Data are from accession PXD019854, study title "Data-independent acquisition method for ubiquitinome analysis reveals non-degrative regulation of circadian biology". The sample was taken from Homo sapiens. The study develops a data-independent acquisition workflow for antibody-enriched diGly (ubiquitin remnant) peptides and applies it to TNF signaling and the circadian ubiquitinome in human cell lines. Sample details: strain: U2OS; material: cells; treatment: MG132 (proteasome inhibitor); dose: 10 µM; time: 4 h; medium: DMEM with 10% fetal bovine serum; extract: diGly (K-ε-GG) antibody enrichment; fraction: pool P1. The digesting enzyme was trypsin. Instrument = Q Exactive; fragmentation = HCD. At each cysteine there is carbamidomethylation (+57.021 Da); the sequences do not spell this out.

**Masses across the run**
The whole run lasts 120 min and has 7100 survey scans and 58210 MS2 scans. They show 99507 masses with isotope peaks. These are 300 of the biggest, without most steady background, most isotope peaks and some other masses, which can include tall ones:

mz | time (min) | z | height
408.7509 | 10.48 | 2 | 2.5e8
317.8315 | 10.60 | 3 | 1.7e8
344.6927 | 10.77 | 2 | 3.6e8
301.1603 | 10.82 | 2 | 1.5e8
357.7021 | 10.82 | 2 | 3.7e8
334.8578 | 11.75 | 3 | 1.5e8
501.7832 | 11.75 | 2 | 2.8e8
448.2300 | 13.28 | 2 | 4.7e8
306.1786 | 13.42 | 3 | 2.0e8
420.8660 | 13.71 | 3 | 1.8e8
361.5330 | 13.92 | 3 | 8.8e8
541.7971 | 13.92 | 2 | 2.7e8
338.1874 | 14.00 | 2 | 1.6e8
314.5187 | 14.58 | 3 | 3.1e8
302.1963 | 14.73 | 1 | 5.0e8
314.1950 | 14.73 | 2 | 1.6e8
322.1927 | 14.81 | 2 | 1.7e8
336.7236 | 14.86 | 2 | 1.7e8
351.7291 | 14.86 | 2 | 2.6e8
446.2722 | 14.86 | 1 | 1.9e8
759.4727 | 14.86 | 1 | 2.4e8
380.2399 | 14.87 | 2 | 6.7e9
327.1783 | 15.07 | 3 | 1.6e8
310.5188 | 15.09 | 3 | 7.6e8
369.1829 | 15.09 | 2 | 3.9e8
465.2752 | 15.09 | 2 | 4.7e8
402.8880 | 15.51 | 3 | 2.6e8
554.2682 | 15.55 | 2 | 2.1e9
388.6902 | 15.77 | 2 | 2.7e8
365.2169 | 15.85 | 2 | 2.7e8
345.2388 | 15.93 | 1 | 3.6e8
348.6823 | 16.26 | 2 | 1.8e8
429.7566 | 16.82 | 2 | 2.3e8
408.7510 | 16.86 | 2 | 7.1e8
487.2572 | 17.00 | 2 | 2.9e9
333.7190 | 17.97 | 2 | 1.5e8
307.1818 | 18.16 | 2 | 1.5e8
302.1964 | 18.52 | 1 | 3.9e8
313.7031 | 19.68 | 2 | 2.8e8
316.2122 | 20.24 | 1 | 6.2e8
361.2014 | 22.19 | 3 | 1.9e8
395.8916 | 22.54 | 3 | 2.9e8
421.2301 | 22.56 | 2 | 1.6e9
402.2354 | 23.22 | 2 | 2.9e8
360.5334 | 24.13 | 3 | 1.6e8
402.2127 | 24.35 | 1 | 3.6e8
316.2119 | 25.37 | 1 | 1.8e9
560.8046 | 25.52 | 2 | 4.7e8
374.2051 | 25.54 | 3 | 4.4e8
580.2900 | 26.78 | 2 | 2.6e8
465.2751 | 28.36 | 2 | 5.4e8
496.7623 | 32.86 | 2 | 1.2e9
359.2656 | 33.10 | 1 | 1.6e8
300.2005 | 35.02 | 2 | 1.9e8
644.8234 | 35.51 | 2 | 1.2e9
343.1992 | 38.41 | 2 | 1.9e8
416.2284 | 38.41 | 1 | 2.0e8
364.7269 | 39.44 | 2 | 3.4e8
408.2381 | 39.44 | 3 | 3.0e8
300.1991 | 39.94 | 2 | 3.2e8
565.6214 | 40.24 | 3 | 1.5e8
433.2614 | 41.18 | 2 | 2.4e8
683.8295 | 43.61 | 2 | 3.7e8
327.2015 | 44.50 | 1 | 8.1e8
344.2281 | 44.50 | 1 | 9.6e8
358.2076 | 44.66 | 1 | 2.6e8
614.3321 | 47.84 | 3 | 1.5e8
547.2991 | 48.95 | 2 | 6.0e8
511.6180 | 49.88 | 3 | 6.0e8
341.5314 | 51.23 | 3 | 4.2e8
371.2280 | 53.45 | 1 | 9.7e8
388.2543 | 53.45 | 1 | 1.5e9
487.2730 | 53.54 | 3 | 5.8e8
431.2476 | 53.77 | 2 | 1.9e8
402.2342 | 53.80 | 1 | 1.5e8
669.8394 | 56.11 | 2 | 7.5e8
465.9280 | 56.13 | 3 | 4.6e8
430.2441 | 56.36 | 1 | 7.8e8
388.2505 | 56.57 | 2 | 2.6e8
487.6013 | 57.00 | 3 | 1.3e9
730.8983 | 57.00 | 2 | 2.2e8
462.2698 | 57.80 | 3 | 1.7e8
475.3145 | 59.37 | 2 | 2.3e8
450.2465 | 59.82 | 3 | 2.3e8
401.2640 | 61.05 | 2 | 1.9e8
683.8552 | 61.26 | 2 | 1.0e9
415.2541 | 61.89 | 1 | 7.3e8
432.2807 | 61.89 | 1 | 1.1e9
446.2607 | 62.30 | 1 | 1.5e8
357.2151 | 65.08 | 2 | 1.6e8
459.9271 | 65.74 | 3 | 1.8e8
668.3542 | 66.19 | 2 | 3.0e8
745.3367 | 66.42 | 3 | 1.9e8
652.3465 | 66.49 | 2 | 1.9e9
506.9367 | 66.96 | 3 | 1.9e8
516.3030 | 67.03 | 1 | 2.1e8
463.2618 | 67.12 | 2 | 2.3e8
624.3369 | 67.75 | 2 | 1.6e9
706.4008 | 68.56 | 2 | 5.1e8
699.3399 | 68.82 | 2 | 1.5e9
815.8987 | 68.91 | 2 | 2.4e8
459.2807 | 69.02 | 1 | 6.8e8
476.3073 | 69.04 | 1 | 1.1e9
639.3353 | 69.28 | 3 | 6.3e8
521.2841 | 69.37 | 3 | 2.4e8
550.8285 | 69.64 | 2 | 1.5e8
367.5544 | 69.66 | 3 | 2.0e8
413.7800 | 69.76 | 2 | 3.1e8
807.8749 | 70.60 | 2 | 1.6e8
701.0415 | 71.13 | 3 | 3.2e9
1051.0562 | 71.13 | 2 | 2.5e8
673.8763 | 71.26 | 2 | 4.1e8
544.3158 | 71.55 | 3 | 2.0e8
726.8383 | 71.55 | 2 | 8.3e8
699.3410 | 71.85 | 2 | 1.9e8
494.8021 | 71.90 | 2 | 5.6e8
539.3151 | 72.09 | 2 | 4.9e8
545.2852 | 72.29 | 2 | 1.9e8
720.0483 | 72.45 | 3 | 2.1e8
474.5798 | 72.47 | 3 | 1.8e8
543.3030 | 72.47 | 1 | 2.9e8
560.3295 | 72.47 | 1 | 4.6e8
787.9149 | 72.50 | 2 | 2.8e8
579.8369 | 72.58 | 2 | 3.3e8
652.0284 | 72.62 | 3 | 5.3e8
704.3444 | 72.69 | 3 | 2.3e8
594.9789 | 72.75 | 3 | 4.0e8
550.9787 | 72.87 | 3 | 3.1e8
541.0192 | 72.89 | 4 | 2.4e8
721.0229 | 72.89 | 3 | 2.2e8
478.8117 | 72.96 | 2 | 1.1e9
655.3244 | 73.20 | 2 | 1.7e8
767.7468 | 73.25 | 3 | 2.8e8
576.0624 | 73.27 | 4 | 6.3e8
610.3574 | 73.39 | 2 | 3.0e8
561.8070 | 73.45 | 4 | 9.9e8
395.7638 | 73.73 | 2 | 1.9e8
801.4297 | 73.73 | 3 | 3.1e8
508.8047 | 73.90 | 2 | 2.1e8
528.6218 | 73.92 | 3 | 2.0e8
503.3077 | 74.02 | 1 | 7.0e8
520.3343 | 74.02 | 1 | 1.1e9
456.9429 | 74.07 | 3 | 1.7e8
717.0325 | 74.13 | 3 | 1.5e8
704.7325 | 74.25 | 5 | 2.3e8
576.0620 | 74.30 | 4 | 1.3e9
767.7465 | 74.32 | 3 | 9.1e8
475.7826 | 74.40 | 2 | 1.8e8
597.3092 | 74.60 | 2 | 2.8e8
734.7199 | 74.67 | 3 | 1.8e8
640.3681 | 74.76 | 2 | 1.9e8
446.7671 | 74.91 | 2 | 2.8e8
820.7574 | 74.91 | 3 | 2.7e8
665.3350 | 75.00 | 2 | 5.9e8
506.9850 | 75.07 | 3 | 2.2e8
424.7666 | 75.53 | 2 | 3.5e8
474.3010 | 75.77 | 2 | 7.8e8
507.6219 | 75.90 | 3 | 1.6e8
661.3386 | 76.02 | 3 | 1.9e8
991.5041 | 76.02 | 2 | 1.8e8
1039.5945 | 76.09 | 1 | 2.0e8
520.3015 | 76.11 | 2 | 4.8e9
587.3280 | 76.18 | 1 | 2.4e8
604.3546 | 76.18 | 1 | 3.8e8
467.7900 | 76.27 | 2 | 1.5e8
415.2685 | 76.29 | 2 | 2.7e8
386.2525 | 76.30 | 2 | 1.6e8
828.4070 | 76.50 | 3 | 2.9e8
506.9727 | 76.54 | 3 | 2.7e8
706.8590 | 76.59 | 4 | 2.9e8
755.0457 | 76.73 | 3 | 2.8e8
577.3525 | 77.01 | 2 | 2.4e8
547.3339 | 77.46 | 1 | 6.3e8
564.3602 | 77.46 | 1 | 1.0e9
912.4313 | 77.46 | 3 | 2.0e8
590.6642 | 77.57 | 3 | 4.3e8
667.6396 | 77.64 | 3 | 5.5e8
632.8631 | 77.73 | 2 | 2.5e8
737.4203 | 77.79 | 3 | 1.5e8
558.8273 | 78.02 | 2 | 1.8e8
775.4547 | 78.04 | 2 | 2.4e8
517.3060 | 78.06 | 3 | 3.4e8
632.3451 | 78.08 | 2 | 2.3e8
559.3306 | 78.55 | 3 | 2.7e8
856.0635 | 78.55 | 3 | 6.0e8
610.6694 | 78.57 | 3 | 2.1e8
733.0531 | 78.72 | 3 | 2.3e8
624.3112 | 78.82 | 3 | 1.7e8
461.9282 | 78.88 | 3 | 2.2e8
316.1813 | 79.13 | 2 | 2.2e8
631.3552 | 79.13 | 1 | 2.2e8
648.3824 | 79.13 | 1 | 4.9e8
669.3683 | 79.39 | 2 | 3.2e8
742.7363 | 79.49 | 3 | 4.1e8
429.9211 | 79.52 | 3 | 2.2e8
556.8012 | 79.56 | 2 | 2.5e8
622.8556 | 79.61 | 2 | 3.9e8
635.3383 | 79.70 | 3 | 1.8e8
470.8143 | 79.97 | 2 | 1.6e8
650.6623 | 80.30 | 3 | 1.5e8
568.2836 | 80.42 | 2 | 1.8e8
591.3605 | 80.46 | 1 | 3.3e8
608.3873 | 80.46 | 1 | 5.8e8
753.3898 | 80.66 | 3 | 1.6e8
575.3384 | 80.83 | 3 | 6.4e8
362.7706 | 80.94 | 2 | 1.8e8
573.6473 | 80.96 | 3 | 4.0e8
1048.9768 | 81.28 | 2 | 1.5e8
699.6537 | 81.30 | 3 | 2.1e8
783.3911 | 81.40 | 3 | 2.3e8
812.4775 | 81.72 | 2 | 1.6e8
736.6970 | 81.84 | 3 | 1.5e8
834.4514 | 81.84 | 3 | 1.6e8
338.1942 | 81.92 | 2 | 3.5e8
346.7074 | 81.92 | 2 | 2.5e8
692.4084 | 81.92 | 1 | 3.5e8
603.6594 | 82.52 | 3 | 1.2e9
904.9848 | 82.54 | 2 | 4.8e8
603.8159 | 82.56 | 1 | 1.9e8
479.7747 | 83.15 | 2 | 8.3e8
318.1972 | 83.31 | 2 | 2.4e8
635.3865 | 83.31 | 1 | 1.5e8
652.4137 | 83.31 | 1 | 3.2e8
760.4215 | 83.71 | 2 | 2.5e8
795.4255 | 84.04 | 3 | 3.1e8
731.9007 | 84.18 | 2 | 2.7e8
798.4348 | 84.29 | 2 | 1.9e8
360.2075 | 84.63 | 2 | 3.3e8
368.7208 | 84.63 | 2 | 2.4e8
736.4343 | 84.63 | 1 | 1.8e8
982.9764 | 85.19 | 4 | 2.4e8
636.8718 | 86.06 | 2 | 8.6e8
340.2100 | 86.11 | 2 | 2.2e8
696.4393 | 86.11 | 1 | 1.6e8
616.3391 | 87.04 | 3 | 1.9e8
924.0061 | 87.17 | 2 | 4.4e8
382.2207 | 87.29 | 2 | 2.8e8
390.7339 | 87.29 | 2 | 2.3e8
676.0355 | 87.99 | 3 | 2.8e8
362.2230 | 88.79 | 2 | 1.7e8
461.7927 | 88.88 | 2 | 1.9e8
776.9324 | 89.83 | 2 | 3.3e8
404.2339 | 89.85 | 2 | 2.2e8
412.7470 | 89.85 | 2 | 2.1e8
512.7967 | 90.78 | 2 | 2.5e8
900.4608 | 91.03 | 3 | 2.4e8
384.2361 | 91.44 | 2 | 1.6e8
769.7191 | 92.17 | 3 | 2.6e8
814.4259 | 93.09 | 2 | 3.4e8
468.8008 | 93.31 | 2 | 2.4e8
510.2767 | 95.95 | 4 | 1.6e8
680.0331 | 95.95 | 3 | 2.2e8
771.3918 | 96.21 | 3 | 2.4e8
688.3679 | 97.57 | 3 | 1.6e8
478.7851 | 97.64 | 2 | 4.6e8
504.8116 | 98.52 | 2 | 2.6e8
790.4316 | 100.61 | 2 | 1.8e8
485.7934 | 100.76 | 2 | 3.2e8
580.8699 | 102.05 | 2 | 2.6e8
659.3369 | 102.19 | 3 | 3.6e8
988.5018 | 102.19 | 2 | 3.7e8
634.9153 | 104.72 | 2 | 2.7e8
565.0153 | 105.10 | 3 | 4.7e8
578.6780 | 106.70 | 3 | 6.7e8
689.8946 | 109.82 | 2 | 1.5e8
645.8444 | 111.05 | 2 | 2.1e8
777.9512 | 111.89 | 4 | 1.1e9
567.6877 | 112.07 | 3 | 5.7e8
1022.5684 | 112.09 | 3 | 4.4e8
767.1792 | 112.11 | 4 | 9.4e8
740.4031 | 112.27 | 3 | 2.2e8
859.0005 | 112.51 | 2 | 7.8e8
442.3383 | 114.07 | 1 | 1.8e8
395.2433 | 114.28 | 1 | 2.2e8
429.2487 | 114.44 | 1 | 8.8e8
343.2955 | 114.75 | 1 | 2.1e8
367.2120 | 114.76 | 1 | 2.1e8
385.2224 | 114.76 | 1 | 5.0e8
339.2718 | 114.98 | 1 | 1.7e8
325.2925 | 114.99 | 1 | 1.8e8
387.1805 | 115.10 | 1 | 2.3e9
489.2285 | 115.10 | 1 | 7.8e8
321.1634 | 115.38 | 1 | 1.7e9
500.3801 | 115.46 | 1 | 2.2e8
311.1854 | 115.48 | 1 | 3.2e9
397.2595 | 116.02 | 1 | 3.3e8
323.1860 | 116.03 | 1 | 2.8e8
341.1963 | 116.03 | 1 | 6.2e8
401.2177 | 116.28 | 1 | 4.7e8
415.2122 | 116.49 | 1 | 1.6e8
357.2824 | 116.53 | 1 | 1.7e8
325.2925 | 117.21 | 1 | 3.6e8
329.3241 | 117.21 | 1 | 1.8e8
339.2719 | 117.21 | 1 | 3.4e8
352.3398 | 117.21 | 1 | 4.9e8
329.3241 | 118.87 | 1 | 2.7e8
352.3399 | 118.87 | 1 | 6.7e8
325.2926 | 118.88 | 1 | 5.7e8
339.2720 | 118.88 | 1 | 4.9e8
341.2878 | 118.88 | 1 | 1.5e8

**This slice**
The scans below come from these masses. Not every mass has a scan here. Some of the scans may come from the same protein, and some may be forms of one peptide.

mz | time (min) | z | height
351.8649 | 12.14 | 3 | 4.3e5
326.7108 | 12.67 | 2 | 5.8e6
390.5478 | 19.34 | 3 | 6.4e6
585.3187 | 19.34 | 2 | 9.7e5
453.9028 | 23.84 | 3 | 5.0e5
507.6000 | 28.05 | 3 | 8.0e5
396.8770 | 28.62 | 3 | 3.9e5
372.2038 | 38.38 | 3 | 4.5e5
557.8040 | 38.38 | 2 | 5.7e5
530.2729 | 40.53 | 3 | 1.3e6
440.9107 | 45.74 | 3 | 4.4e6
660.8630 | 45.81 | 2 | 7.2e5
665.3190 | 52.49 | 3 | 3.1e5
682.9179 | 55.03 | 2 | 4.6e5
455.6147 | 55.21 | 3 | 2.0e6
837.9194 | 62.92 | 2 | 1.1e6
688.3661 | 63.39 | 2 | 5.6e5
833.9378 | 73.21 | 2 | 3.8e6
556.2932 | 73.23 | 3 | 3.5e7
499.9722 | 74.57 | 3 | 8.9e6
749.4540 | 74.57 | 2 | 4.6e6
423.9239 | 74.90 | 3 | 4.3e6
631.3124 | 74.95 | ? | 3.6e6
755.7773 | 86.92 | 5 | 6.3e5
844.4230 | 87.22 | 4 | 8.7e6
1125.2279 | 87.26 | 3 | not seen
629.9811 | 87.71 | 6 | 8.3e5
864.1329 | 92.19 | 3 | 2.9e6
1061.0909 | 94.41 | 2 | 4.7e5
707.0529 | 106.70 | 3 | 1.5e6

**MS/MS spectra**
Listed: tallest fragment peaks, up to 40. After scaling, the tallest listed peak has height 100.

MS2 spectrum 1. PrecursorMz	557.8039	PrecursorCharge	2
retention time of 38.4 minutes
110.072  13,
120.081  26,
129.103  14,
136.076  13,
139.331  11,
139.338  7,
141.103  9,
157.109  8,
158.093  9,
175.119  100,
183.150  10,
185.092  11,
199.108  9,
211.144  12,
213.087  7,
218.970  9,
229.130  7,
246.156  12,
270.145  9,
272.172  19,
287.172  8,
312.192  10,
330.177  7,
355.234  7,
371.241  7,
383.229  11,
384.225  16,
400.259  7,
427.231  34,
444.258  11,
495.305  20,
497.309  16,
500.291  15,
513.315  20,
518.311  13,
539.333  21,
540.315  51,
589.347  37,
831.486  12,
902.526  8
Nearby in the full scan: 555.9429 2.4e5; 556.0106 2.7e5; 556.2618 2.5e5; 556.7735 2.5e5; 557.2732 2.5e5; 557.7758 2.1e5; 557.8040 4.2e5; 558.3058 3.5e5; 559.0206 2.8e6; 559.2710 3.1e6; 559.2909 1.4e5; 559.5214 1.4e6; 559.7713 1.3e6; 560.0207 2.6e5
Assignment: DPAK[+114.0429]AFVPR
Conf.: near certain, 99%
Fragment assignments: F immonium 120.081, y1-H2O 157.109, y1-NH3 158.093, y1 175.119, a2 185.092, b2 213.087, y2 272.172, y3 371.241, y8^2 500.291, y4 518.311, y5 589.347, y6 831.486, y7 902.526

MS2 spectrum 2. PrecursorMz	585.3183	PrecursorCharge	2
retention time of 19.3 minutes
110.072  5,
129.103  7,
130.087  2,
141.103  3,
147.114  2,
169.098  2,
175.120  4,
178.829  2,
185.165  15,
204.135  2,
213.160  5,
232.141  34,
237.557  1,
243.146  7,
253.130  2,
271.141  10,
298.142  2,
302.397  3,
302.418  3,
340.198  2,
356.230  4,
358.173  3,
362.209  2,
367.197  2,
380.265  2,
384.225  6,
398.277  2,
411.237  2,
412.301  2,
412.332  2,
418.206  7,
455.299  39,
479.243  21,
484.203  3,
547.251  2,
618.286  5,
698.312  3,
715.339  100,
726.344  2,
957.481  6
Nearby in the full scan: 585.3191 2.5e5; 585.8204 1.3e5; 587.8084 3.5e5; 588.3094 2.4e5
Assignment: VLK[+114.0429]PAEADGR
Conf.: near certain, 99%
Fragment assignments: int. PA-CO 141.103, int. PA 169.098, y1 175.120, a2 185.165, b2 213.160, y2 232.141, int. PAE 298.142, int. K[+114.0429]P 340.198, int. LK[+114.0429] 356.230, y7^2 358.173, int. K[+114.0429]PA 411.237, y4 418.206, b3 455.299, y8^2 479.243, int. PAEAD 484.203, y5 547.251, y6 618.286, y7-NH3 698.312, y7 715.339, y8 957.481

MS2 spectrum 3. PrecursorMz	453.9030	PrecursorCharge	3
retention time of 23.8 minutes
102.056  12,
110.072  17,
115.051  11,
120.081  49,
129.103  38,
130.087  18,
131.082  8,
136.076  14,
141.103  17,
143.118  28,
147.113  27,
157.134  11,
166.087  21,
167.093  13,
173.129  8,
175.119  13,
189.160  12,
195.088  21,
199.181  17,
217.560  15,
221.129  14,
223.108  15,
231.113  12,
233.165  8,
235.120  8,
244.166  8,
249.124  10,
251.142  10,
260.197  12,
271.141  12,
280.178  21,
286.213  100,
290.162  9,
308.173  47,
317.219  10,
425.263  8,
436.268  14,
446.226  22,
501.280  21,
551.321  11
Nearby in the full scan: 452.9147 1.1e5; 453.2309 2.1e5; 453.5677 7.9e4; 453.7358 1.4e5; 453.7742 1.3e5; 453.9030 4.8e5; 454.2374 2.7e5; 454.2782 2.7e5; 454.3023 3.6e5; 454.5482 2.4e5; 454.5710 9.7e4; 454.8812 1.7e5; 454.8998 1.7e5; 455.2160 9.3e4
Assignment: ILK[+114.0429]PCSTPSDK
Conf.: toss-up, 60%
Could also be: none of these - toss-up, 40%
Fragment assignments: y1-H2O 129.103, y1-NH3 130.087, y1 147.113, y3-H2O^2 166.087, a2 199.181, y4 446.226

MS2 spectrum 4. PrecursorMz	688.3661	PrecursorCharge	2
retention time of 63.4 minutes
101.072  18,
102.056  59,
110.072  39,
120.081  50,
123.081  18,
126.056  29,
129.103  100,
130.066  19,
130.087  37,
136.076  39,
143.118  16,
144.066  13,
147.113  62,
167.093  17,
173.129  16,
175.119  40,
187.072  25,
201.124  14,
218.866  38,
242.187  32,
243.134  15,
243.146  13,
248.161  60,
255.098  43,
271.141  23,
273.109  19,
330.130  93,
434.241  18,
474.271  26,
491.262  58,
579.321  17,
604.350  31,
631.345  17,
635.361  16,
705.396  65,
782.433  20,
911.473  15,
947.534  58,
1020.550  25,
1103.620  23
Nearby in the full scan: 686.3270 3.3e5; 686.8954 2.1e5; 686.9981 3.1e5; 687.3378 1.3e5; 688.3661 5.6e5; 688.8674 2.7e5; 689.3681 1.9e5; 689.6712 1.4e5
Assignment: [+42.0106]-TEGVK[+114.0429]TLGWTK
Conf.: near certain, 99%
Fragment assignments: E immonium 102.056, y1-H2O 129.103, y1-NH3 130.087, b1 144.066, y1 147.113, int. EG 187.072, y2 248.161, b2-H2O 255.098, b2 273.109, b3 330.130, y3 434.241, y7^2 474.271, y4 491.262, y5 604.350, y6 705.396, y7 947.534, y9 1103.620

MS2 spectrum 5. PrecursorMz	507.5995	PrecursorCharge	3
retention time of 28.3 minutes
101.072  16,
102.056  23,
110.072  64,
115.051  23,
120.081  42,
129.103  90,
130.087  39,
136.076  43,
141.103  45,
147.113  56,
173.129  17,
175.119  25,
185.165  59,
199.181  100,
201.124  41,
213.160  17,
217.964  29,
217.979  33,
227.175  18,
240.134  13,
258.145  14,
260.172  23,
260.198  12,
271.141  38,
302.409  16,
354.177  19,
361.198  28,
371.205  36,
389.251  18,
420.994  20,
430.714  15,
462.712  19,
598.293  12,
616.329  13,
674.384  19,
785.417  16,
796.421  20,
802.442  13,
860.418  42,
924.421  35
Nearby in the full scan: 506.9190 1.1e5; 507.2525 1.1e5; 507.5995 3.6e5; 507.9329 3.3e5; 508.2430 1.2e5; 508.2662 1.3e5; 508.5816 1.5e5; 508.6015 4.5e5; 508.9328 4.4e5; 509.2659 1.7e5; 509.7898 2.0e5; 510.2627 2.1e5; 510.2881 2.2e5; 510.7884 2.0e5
Assignment: IIK[+114.0429]QPM[+15.9949]DM[+15.9949]GTIK
Conf.: very likely, 90%
Fragment assignments: Q immonium 101.072, y1-H2O 129.103, y1-NH3 130.087, y1 147.113, a2 199.181, y4-NH3^2 201.124, b2 227.175, y2 260.198, y8-CH4SO^2 430.714, y8^2 462.712, y6-CH4SO 616.329, y8-CH4SO 860.418, y8 924.421

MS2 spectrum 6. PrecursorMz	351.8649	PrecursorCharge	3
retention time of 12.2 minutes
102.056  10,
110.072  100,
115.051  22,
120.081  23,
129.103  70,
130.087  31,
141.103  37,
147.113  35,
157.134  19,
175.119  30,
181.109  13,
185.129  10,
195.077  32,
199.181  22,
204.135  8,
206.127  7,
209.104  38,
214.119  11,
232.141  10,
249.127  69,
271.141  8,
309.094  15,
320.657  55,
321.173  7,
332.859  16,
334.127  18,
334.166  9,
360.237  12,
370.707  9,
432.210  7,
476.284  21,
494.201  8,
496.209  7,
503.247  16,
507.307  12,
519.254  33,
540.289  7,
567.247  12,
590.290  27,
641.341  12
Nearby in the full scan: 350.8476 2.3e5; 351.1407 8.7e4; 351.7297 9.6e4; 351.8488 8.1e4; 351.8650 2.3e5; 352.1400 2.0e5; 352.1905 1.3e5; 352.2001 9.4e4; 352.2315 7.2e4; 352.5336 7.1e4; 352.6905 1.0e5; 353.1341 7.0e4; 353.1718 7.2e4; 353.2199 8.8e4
Assignment: AK[+114.0429]VTEHVR
Conf.: near certain, 99%
Fragment assignments: E immonium 102.056, H immonium 110.072, y1 175.119, y3^2 206.127, y5^2 321.173, y6^2 370.707, y4 540.289, y5 641.341

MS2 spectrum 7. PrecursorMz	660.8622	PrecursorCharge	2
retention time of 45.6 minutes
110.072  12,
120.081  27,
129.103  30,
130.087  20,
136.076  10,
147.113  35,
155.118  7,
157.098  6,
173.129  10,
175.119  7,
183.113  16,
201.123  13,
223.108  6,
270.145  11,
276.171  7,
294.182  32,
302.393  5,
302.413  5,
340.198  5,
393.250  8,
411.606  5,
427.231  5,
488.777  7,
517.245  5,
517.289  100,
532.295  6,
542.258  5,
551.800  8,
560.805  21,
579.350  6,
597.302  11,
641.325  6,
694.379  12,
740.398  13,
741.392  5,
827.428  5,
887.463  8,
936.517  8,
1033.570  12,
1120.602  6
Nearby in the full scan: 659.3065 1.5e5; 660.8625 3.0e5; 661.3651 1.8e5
Assignment: LSSPK[+114.0429]DSVVFK
Conf.: near certain, 99%
Fragment assignments: F immonium 120.081, y1-H2O 129.103, y1-NH3 130.087, y1 147.113, a2 173.129, b2-H2O 183.113, b2 201.123, b3-H2O 270.145, y2-H2O 276.171, y2 294.182, int. PK[+114.0429] 340.198, y3 393.250, int. SPK[+114.0429] 427.231, y8^2 517.289, int. SPK[+114.0429]D 542.258, y9-H2O^2 551.800, y9^2 560.805, y5 579.350, int. PK[+114.0429]DSV 641.325, y6 694.379, int. PK[+114.0429]DSVV 740.398, y7 936.517, y8 1033.570, y9 1120.602

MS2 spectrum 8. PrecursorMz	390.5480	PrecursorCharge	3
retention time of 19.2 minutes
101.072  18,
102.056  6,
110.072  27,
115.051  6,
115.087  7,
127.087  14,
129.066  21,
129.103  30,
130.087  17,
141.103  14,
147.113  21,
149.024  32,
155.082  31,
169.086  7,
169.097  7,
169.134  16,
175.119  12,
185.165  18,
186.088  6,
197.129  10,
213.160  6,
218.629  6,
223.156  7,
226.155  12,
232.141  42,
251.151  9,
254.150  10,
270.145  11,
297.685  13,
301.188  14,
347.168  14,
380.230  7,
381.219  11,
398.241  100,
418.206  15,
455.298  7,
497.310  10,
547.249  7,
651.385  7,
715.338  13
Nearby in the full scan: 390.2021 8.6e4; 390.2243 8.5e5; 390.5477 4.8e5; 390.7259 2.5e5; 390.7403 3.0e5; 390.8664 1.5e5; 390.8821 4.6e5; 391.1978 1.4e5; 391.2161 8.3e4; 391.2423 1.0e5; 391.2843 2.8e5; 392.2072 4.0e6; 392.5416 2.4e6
Same neutral mass as scan 2, at another charge and at about the same time. Shared peaks include scan 2's b2, b3, y1, y2, y4, y5 and y7.
Assignment: VLK[+114.0429]PAEADGR
Conf.: near certain, 99%
Fragment assignments: E immonium 102.056, y1 175.119, a2 185.165, b2 213.160, y2 232.141, y3 347.168, y4 418.206, b3 455.298, y5 547.249, y7 715.338
Further peaks fit a co-eluting peptide: GAGPVPPGK, charge 2, m/z 390.22; its peaks: b2 129.066, y1 147.113, b3 186.088, y3 301.188, y4 398.241, y5 497.310, y7 651.385

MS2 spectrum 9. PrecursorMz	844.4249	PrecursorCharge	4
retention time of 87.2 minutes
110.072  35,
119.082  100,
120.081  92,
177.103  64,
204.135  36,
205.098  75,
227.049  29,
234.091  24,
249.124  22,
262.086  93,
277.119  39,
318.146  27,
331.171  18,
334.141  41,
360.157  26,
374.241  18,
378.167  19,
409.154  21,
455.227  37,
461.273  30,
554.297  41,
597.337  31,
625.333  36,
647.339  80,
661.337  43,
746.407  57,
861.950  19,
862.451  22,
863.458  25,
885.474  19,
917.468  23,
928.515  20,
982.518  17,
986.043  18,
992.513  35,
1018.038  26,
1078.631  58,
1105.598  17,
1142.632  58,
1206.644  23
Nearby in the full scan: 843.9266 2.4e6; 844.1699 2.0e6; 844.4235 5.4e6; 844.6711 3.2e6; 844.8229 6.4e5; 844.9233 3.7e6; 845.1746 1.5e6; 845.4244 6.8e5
Assignment: TCFETFPDK[+114.0429]VAIQLNDTHPALSIPELM[+15.9949]R with an M+1 precursor
Conf.: very likely, 90%
Fragment assignments: H immonium 110.072, F immonium 120.081, a2 234.091, b2 262.086, y5^2 331.171, int. FPD 360.157, int. FET 378.167, b3 409.154, int. PDK[+114.0429] 455.227, int. PDK[+114.0429]V 554.297, y5-CH4SO 597.337, int. PDK[+114.0429]VA 625.333, y5 661.337, y15^2 861.950, y15^2 M+1 862.451, y22^3 863.458, y16-NH3^2 917.468, y17^2 982.518, y18-CH4SO^2 986.043, y18^2 1018.038, y10-CH4SO 1078.631, y10 1142.632

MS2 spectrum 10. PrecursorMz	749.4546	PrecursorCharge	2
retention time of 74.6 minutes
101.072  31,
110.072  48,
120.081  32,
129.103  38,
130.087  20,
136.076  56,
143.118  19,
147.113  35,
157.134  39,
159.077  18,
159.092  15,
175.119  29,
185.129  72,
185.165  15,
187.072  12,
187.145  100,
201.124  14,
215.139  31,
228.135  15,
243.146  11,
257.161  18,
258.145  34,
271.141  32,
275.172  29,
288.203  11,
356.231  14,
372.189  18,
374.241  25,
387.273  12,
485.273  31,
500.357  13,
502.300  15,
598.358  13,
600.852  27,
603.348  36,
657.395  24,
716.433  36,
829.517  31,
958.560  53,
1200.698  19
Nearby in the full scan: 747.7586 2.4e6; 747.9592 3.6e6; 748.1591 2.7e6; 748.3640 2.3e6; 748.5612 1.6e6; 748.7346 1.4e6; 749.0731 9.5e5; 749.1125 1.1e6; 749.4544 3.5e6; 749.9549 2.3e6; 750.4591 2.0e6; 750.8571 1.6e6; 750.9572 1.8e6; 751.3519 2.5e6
Assignment: IAIK[+114.0429]EILTQVQK
Conf.: near certain, 99%
Fragment assignments: Q immonium 101.072, y1-H2O 129.103, y1-NH3 130.087, y1 147.113, a2 157.134, b2 185.129, int. LT-CO 187.145, int. LT 215.139, int. QV 228.135, y2-H2O 257.161, y2-NH3 258.145, y2 275.172, y3-H2O 356.231, int. K[+114.0429]E 372.189, y3 374.241, y4-NH3 485.273, y4 502.300, int. IK[+114.0429]EI 598.358, y9^2 600.852, y5 603.348, y10^2 657.395, y6 716.433, y7 829.517, y8 958.560, y9 1200.698

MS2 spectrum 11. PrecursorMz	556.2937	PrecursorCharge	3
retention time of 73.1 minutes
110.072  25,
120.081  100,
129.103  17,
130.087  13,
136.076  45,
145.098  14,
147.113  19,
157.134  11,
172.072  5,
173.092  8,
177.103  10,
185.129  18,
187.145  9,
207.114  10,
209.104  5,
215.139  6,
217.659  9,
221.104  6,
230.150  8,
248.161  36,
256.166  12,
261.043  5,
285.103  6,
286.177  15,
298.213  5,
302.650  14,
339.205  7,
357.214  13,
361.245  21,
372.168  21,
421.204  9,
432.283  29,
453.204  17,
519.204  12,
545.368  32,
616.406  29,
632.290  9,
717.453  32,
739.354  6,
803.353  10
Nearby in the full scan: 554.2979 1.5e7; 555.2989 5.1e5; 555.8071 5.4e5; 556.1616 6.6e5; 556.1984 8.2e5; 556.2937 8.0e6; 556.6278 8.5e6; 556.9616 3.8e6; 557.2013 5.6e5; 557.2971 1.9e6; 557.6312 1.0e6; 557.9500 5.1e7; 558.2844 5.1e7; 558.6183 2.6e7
Assignment: YAHM[+15.9949]INGFTALALTK
Conf.: near certain, 99%
Fragment assignments: H immonium 110.072, F immonium 120.081, y1-H2O 129.103, y1-NH3 130.087, Y immonium 136.076, int. TA-CO 145.098, y1 147.113, int. AL-CO 157.134, int. NG 172.072, int. TA 173.092, int. AL 185.129, int. LT-CO 187.145, a2 207.114, int. AH 209.104, int. LT 215.139, y2-H2O 230.150, y2 248.161, int. ALA 256.166, int. HM[+15.9949] 285.103, int. TAL 286.177, int. LAL 298.213, int. TALA 357.214, y3 361.245, b3 372.168, y4 432.283, b4 519.204, y5 545.368, y6 616.406, b5 632.290, y7 717.453, b7-CH4SO 739.354, b7 803.353

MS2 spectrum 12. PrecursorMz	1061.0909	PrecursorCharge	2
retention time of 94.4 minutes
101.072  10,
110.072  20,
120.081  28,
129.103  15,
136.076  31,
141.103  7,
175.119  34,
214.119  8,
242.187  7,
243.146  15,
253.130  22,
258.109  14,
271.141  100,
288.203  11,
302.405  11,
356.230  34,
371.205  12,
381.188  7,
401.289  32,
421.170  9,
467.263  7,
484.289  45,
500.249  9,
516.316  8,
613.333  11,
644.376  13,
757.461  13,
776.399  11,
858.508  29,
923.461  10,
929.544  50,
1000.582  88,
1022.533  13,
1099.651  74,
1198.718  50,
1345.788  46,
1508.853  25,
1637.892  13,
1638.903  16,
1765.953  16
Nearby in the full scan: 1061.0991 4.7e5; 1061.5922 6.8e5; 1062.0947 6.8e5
Assignment: LK[+114.0429]QEYFVVAATLQDIIR
Conf.: near certain, 99%
Fragment assignments: Q immonium 101.072, F immonium 120.081, Y immonium 136.076, y1 175.119, int. QE 258.109, y2 288.203, b2 356.230, int. K[+114.0429]Q 371.205, y3 401.289, int. QEY 421.170, b3-NH3 467.263, b3 484.289, int. K[+114.0429]QE 500.249, y4 516.316, b4 613.333, y5 644.376, y6 757.461, b5 776.399, y7 858.508, b6 923.461, y8 929.544, y9 1000.582, b7 1022.533, y10 1099.651, y11 1198.718, y12 1345.788, y13 1508.853, y14 1637.892, y14 M+1 1638.903, y15 1765.953

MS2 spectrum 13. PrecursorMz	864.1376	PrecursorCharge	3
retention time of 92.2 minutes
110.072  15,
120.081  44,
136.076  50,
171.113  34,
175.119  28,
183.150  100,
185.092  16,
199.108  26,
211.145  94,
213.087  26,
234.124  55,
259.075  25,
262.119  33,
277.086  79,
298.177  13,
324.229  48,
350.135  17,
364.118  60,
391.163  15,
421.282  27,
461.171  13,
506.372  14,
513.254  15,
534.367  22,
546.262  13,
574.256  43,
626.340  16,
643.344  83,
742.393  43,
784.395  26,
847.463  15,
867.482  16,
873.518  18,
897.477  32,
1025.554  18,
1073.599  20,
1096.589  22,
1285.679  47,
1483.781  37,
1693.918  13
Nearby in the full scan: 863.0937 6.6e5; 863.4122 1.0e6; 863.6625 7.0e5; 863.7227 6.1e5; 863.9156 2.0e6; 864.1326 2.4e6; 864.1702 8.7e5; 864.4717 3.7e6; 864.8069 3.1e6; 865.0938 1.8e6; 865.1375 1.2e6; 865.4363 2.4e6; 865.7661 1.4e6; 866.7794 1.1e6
Assignment: M[+15.9949]ESPIPILPLPTPDAETEK[+114.0429]LIR
Conf.: very likely, 90%
Fragment assignments: int. PT-CO 171.113, y1 175.119, int. PI-CO 183.150, int. SP 185.092, int. PT 199.108, int. PI 211.145, b2-CH4SO 213.087, b2-H2O 259.075, b2 277.086, int. SPI 298.177, int. IPI 324.229, b3 364.118, int. PIPI 421.282, b4 461.171, int. PIPIL 534.367, a5 546.262, b5 574.256, y10^2 643.344, y12^2 742.393, b7 784.395, y14^2 847.463, y6 873.518, b8 897.477, y8 1073.599, y10 1285.679, y12 1483.781, y14 1693.918

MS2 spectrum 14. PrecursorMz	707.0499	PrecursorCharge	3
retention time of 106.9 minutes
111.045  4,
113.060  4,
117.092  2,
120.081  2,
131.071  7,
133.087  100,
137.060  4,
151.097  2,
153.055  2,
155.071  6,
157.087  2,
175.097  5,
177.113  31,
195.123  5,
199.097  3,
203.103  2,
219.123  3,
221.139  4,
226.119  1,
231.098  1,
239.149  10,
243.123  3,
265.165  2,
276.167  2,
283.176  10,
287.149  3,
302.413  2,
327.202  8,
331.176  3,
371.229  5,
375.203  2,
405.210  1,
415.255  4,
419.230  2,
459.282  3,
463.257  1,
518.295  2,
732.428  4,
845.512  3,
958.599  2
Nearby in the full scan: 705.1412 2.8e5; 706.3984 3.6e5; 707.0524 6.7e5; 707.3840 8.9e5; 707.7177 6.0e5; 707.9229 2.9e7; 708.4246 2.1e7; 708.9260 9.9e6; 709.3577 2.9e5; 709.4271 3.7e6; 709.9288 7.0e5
Assignment: no reliable match

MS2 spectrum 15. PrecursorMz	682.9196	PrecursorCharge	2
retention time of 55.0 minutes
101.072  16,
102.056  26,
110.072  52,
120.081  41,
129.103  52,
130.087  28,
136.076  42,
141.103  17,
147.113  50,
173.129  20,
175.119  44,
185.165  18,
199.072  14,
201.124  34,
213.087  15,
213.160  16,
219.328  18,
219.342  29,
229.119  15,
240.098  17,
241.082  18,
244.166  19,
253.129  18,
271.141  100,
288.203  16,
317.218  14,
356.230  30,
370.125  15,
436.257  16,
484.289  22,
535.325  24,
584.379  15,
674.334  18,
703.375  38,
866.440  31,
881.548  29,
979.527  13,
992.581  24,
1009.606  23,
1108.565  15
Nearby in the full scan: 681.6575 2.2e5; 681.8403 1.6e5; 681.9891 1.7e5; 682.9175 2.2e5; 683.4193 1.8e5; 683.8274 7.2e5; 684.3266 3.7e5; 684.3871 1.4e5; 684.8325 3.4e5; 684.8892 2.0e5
Assignment: LK[+114.0429]QSLPPGLAVK
Conf.: very likely, 90%
Fragment assignments: Q immonium 101.072, y1-H2O 129.103, y1-NH3 130.087, y1 147.113, y3 317.218, b2 356.230, int. PPGLA 436.257, b3 484.289, int. PPGLAV 535.325, y6 584.379, y9 881.548, y10-NH3 992.581, y10 1009.606

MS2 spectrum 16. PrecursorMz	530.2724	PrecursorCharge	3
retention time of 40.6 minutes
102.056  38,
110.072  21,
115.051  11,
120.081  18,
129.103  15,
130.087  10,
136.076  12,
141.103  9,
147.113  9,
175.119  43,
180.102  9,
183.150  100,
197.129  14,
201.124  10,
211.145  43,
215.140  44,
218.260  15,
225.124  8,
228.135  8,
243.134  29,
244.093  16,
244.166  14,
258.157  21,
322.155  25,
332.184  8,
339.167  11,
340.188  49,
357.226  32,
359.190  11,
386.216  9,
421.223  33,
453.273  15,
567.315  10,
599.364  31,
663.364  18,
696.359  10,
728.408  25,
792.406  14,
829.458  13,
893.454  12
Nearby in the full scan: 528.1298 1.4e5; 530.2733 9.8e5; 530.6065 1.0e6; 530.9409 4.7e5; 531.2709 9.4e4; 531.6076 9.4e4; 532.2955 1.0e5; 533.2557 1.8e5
Assignment: PLEINETEK[+114.0429]VM[+15.9949]R
Conf.: near certain, 99%
Fragment assignments: E immonium 102.056, y1 175.119, a2 183.150, b2 211.145, int. LE-CO 215.140, int. LE-H2O 225.124, int. IN 228.135, int. LE 243.134, int. NE 244.093, y2-CH4SO 258.157, y2 322.155, y4^2 332.184, b3 340.188, y3-CH4SO 357.226, y3 421.223, b4 453.273, b5 567.315, y4-CH4SO 599.364, y4 663.364, b6 696.359, y5-CH4SO 728.408, y5 792.406, y6-CH4SO 829.458, y6 893.454

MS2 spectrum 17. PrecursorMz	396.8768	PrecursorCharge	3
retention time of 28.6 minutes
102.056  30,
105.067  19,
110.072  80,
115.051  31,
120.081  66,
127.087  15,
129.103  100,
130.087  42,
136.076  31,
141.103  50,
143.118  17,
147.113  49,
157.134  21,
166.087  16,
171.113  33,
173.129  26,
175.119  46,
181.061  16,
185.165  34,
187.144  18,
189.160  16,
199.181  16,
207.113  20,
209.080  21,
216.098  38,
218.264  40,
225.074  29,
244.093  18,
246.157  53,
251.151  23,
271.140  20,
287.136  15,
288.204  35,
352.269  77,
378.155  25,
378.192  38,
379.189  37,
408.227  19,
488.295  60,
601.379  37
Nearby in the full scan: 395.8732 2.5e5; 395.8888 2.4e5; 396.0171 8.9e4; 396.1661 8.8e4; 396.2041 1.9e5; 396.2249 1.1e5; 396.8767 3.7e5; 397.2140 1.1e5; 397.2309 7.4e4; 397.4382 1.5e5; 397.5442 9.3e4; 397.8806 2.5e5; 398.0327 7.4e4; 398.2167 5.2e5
Assignment: NECALLK[+114.0429]AR
Conf.: near certain, 99%
Fragment assignments: E immonium 102.056, y1 175.119, a2 216.098, b2 244.093, y2 246.157, y3 488.295, y4 601.379

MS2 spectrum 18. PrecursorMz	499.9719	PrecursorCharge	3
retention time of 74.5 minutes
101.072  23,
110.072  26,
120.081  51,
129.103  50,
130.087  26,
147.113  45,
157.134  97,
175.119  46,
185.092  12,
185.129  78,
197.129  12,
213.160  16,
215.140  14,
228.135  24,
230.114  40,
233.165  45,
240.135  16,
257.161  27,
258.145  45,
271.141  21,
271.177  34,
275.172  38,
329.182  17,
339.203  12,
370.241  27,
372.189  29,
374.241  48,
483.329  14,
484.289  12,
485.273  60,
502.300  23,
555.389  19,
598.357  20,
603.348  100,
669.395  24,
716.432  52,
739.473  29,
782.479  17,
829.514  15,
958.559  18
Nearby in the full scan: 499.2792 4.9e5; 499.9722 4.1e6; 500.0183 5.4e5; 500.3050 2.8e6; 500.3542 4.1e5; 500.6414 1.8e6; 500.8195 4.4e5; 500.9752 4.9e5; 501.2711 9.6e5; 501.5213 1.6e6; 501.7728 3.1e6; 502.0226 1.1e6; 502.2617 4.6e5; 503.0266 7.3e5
The same neutral mass as scan 10, at another charge and at about the same time. Recurring here: scan 10's y1, y2, y3, y4, y5, y6, y7 and y8.
Assignment: IAIK[+114.0429]EILTQVQK
Conf.: near certain, 99%
Fragment assignments: Q immonium 101.072, y1-H2O 129.103, y1-NH3 130.087, y1 147.113, a2 157.134, b2 185.129, int. LT-H2O 197.129, int. LT 215.140, int. QV 228.135, int. TQ 230.114, y2-H2O 257.161, y2-NH3 258.145, y2 275.172, int. TQV 329.182, int. K[+114.0429]E 372.189, y3 374.241, y4-H2O 484.289, y4-NH3 485.273, y4 502.300, int. IK[+114.0429]EI 598.357, y5 603.348, b5 669.395, y6 716.432, b6 782.479, y7 829.514, y8 958.559

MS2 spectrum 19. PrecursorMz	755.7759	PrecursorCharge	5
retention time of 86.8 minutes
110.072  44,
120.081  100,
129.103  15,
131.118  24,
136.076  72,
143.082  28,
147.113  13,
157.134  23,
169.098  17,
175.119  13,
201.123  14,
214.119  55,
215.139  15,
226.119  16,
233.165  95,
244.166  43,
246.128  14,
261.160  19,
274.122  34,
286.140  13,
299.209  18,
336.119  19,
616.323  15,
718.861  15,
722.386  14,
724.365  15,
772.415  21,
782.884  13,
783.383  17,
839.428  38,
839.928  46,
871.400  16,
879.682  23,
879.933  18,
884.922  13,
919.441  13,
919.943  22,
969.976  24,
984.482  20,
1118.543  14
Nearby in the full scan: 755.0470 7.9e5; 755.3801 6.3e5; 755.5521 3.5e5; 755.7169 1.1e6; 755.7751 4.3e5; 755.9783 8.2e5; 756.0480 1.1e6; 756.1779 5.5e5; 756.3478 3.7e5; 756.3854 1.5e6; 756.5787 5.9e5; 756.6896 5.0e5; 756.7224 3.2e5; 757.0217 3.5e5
Assignment: FISEQVSHHPPISAFHSEGLNHDFLFHGSIYPK
Conf.: toss-up, 60%
Could also be: none of these - toss-up, 40%
Fragment assignments: H immonium 110.072, F immonium 120.081, y1-H2O 129.103, Y immonium 136.076, y1 147.113, a2 233.165, y2 244.166, b2 261.160, b15^2 839.428, b15^2 M+1 839.928

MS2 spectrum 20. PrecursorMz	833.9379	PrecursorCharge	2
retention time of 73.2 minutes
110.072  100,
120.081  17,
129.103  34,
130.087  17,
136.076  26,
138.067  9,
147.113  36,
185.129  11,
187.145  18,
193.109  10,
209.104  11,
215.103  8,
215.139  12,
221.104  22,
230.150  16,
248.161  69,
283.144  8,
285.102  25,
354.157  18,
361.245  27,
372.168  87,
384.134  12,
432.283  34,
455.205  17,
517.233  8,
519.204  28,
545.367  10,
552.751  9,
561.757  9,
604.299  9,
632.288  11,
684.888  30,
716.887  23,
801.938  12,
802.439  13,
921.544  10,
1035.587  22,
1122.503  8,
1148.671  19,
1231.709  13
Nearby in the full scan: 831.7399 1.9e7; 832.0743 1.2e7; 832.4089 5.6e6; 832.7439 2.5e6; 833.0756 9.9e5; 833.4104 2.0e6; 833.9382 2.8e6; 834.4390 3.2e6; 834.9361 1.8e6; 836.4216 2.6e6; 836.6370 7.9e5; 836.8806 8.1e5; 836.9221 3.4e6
Same neutral mass as scan 11, in a different charge state and at about the same time. Shared peaks include scan 11's b3, b4, b5, y1, y2, y3, y4 and y5.
Assignment: YAHM[+15.9949]INGFTALALTK
Conf.: near certain, 99%
Fragment assignments: H immonium 110.072, F immonium 120.081, y1-H2O 129.103, y1-NH3 130.087, Y immonium 136.076, y1 147.113, int. AL 185.129, int. LT-CO 187.145, int. AH 209.104, int. LT 215.139, y2-H2O 230.150, y2 248.161, int. HM[+15.9949] 285.102, b3-H2O 354.157, y3 361.245, b3 372.168, y4 432.283, b4-CH4SO 455.205, b9-H2O^2 517.233, b4 519.204, y5 545.367, b10-H2O^2 552.751, b10^2 561.757, b5 632.288, y13-CH4SO^2 684.888, y13^2 716.887, parent-CH4SO^2 801.938, parent-CH4SO^2 M+1 802.439, y9 921.544, y10 1035.587, b10 1122.503, y11 1148.671, y12-CH4SO 1231.709

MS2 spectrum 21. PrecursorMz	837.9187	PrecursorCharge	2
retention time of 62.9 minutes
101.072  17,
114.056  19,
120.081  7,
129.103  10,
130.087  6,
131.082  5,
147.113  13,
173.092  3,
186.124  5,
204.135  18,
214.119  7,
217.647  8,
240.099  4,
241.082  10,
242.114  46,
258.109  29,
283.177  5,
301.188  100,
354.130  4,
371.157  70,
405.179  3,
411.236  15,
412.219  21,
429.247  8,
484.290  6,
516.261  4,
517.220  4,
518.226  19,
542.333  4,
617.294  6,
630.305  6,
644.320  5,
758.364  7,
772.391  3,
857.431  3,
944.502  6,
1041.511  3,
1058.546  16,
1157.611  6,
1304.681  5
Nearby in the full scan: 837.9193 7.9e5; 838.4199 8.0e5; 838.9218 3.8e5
Assignment: [+42.0106]-AQEFVNCK[+114.0429]IQPGK
Conf.: near certain, 99%
Fragment assignments: Q immonium 101.072, b1 114.056, F immonium 120.081, y1-H2O 129.103, y1-NH3 130.087, y1 147.113, y2-H2O 186.124, y2 204.135, a2 214.119, int. QE-H2O 240.099, b2 242.114, int. QE 258.109, y3-H2O 283.177, y3 301.188, b3-NH3 354.130, b3 371.157, int. QEF 405.179, y4-H2O 411.236, y4-NH3 412.219, y4 429.247, int. K[+114.0429]IQ 484.290, int. CK[+114.0429]I 516.261, int. NCK[+114.0429] 517.220, b4 518.226, y5 542.333, b5 617.294, int. NCK[+114.0429]I 630.305, int. CK[+114.0429]IQ 644.320, y12-H2O^2 772.391, y7 944.502, y8-NH3 1041.511, y8 1058.546, y9 1157.611, y10 1304.681

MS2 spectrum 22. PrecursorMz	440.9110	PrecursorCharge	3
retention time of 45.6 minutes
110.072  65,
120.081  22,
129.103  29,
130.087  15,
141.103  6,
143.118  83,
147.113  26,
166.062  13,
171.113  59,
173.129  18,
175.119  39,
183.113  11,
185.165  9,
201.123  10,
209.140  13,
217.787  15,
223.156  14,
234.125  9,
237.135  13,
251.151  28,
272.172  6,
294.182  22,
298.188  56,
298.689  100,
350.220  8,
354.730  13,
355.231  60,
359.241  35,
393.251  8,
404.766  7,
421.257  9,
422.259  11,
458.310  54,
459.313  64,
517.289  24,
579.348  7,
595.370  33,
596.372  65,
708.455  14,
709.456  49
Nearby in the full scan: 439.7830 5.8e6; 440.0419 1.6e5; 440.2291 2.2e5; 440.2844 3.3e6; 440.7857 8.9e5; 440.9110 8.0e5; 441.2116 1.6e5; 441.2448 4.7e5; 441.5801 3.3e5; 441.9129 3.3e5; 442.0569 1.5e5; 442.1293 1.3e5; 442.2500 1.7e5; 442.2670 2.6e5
The same neutral mass as scan 7, at another charge and at about the same time. Shared peaks include that scan's b2, y1, y2, y3, y5 and y8^2.
Assignment: LSSPK[+114.0429]DSVVFK
Conf.: very likely, 90%
Fragment assignments: F immonium 120.081, y1-H2O 129.103, y1-NH3 130.087, y1 147.113, a2 173.129, b2-H2O 183.113, b2 201.123, y2 294.182, y3 393.251, y8^2 517.289, y5 579.348
Further peaks fit a co-eluting peptide: AVLHVALR, charge 2, m/z 439.78; its peaks: b2 171.113, y1 175.119, y3 359.241, b4 421.257, y4 458.310, y5 595.370, y6 708.455

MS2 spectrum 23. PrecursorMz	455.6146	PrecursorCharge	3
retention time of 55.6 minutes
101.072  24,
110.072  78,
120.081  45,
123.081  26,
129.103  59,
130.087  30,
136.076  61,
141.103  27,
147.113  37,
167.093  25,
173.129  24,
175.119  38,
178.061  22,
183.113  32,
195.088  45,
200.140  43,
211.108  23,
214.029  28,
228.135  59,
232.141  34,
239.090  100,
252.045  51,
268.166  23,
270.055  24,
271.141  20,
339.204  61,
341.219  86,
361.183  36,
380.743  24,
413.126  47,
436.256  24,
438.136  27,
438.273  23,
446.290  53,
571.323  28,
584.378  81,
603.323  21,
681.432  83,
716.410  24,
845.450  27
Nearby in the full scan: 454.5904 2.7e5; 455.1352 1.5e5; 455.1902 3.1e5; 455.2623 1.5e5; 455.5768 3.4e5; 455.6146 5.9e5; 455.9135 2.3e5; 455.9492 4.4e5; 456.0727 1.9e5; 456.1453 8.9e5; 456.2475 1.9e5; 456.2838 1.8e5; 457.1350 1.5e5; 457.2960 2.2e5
Assignment: LK[+114.0429]QSLPPGLAVK
Conf.: very likely, 90%
Fragment assignments: Q immonium 101.072, y1-H2O 129.103, y1-NH3 130.087, y1 147.113, int. PGL 268.166, b2-NH3 339.204, y7^2 341.219, int. PPGLA 436.256, int. PGLAV 438.273, b4 571.323, y6 584.378, y7 681.432

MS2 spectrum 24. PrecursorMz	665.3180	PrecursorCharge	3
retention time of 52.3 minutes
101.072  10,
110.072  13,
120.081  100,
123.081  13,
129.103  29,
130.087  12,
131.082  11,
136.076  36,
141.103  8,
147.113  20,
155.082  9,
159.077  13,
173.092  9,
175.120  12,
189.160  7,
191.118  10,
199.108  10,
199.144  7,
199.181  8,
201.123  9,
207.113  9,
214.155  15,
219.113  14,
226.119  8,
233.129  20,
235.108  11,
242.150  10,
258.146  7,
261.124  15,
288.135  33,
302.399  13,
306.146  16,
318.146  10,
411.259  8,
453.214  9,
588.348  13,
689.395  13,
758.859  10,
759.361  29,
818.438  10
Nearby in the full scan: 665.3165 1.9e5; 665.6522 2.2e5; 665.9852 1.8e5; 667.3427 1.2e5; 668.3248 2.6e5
Assignment: ASFATPYGYAM[+15.9949]ETAK[+114.0429]QK
Conf.: very likely, 90%
Fragment assignments: Q immonium 101.072, F immonium 120.081, y1-H2O 129.103, y1-NH3 130.087, a2 131.082, Y immonium 136.076, y1 147.113, int. AT-H2O 155.082, b2 159.077, int. AT 173.092, int. FA-CO 191.118, int. TP 199.108, int. SF-CO 207.113, int. FA 219.113, int. PY-CO 233.129, int. SF 235.108, y2-NH3 258.146, int. PY 261.124, b3-H2O 288.135, b3 306.146, int. PYG 318.146, y4 588.348, y5 689.395, y12^2 758.859, y6 818.438

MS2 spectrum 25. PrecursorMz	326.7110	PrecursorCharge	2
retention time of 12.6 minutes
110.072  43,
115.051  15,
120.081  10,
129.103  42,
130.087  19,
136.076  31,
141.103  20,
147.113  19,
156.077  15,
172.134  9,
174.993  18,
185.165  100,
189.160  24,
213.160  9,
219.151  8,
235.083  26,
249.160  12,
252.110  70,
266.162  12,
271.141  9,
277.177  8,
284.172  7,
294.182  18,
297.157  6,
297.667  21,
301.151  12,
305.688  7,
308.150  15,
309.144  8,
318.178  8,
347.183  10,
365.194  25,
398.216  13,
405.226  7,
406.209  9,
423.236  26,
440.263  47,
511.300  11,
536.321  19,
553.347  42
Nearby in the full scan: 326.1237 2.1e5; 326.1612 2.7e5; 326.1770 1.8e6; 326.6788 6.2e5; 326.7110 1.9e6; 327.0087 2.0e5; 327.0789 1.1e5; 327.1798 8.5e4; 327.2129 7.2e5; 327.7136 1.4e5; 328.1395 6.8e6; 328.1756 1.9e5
Assignment: no reliable match

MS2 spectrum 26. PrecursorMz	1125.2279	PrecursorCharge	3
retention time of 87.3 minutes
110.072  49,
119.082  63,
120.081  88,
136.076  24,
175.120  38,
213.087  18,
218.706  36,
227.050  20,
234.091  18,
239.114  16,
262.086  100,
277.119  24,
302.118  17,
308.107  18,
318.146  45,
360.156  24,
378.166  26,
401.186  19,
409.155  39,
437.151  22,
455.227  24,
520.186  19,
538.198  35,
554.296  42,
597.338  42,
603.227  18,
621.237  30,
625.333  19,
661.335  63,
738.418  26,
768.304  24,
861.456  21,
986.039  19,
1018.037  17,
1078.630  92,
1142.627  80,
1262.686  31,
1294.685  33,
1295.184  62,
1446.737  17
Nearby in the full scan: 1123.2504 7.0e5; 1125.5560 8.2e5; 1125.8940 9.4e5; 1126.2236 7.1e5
Assignment: TCFETFPDK[+114.0429]VAIQLNDTHPALSIPELM[+15.9949]R
Conf.: very likely, 90%
Fragment assignments: H immonium 110.072, F immonium 120.081, y1 175.120, int. PD 213.087, a2 234.091, int. TH 239.114, b2 262.086, int. FE 277.119, int. CF 308.107, int. FPD 360.156, int. FET 378.166, b3 409.155, int. CFE 437.151, int. PDK[+114.0429] 455.227, b4-H2O 520.186, b4 538.198, int. PDK[+114.0429]V 554.296, y5-CH4SO 597.338, b5-H2O 621.237, int. PDK[+114.0429]VA 625.333, y5 661.335, int. PDK[+114.0429]VAI 738.418, b6-H2O 768.304, y7 861.456, y18-CH4SO^2 986.039, y18^2 1018.037, y10-CH4SO 1078.630, y10 1142.627, y22-CH4SO^2 1262.686, y22^2 1294.685, y22^2 M+1 1295.184

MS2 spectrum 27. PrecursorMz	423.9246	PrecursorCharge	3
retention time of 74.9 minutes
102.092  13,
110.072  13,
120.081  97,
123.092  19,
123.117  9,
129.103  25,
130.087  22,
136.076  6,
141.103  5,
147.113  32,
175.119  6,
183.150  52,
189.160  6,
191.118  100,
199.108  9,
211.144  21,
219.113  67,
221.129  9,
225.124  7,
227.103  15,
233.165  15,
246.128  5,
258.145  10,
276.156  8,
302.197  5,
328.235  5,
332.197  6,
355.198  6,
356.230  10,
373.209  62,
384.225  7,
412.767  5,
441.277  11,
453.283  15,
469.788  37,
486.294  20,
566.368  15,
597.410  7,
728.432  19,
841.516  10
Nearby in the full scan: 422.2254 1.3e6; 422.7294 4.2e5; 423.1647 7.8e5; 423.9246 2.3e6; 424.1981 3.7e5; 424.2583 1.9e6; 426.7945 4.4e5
Assignment: AFLPIK[+114.0429]LPEK
Conf.: near certain, 99%
Fragment assignments: F immonium 120.081, y1-H2O 129.103, y1-NH3 130.087, y1 147.113, int. LP-CO 183.150, a2 191.118, int. PE-CO 199.108, int. LP 211.144, b2 219.113, int. PE 227.103, y2-H2O 258.145, y2 276.156, int. IK[+114.0429]-CO 328.235, b3 332.197, y3-H2O 355.198, int. IK[+114.0429] 356.230, y3 373.209, b6-NH3^2 384.225, int. PIK[+114.0429] 453.283, y7^2 469.788, y4 486.294, int. LPIK[+114.0429] 566.368, y5 728.432, y6 841.516

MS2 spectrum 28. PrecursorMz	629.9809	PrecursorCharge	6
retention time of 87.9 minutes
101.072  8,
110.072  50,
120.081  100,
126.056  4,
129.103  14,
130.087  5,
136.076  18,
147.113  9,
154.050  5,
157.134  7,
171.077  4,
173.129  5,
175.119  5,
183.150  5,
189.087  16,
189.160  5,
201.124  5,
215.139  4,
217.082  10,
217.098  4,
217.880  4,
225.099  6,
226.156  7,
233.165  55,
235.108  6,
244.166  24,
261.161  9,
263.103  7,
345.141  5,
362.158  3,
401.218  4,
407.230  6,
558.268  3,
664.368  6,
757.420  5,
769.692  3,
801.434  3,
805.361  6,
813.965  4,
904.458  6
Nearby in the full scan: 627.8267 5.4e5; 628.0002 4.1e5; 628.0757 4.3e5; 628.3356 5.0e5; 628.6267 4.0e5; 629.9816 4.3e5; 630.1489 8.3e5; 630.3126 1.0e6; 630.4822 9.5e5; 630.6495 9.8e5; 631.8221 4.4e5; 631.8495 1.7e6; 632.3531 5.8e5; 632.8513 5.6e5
Assignment: FISEQVSHHPPISAFHSEGLNHDFLFHGSIYPK
Conf.: toss-up, 60%
Could also be: none of these - toss-up, 40%
Fragment assignments: Q immonium 101.072, H immonium 110.072, F immonium 120.081, y1-H2O 129.103, y1-NH3 130.087, Y immonium 136.076, y1 147.113, int. IS-CO 173.129, int. SE-CO 189.087, int. IS 201.124, int. SE 217.082, int. SH 225.099, y2-H2O 226.156, a2 233.165, int. DF-CO 235.108, y2 244.166, b2 261.161, int. DF 263.103, int. SEQ 345.141, int. SHH 362.158, y7^2 401.218, y3 407.230, y6 664.368, y7 801.434

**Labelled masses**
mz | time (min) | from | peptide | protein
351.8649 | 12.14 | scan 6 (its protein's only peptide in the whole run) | AK[+114.0429]VTEHVR | TLE5 (rests on one peptide)
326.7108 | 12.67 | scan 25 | not assigned | -
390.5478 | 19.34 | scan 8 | VLK[+114.0429]PAEADGR | IL31RA
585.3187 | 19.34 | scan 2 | VLK[+114.0429]PAEADGR | IL31RA
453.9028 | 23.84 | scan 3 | ILK[+114.0429]PCSTPSDK (uncertain) | IL31RA, if the peptide is right
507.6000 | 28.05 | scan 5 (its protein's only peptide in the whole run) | IIK[+114.0429]QPM[+15.9949]DM[+15.9949]GTIK | BRD2 (rests on one peptide)
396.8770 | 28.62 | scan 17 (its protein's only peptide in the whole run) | NECALLK[+114.0429]AR | FST (rests on one peptide)
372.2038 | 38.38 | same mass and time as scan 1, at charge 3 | DPAK[+114.0429]AFVPR | PYGB
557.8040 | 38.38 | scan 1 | DPAK[+114.0429]AFVPR | PYGB
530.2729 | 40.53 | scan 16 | PLEINETEK[+114.0429]VM[+15.9949]R | CLUAP1
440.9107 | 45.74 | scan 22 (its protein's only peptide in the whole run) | LSSPK[+114.0429]DSVVFK | SPRED1 (rests on one peptide)
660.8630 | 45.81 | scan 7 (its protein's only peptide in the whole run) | LSSPK[+114.0429]DSVVFK | SPRED1 (rests on one peptide)
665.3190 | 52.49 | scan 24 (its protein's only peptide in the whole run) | ASFATPYGYAM[+15.9949]ETAK[+114.0429]QK | ASMTL (rests on one peptide)
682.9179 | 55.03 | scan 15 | LK[+114.0429]QSLPPGLAVK | RPL38
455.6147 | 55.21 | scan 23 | LK[+114.0429]QSLPPGLAVK | RPL38
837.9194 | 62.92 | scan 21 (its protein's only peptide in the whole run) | [+42.0106]-AQEFVNCK[+114.0429]IQPGK | GLRX (rests on one peptide)
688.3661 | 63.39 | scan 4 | [+42.0106]-TEGVK[+114.0429]TLGWTK | GNAI2
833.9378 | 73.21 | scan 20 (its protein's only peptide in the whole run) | YAHM[+15.9949]INGFTALALTK | ADSS2 (rests on one peptide)
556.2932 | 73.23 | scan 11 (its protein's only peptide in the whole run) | YAHM[+15.9949]INGFTALALTK | ADSS2 (rests on one peptide)
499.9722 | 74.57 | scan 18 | IAIK[+114.0429]EILTQVQK | CLUAP1
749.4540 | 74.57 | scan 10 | IAIK[+114.0429]EILTQVQK | CLUAP1
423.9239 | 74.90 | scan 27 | AFLPIK[+114.0429]LPEK | TASOR
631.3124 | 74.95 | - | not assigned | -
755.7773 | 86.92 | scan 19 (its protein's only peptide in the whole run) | FISEQVSHHPPISAFHSEGLNHDFLFHGSIYPK (uncertain) | OSBPL2, if the peptide is right (rests on one peptide)
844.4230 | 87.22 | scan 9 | TCFETFPDK[+114.0429]VAIQLNDTHPALSIPELM[+15.9949]R with an M+1 precursor | PYGB
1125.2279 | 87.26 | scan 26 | TCFETFPDK[+114.0429]VAIQLNDTHPALSIPELM[+15.9949]R | PYGB
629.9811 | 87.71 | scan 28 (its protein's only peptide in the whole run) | FISEQVSHHPPISAFHSEGLNHDFLFHGSIYPK (uncertain) | OSBPL2, if the peptide is right (rests on one peptide)
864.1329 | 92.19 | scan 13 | M[+15.9949]ESPIPILPLPTPDAETEK[+114.0429]LIR | SEPTIN5
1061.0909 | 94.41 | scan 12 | LK[+114.0429]QEYFVVAATLQDIIR | PYGB (or a close relative)
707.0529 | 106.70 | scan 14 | not assigned | -

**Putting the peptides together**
- Scans 1, 9, 12 and 26: 3 peptides of Glycogen phosphorylase, brain form (PYGB, P11216). These scans cover residues 294-310, 325-352 and 594-602 of its 843 residues. 1 of the peptides could also come from a close relative.
- Scans 10, 16 and 18: 2 peptides of Clusterin-associated protein 1 (CLUAP1, Q96AJ1). These scans cover residues 175-198 of its 413 residues.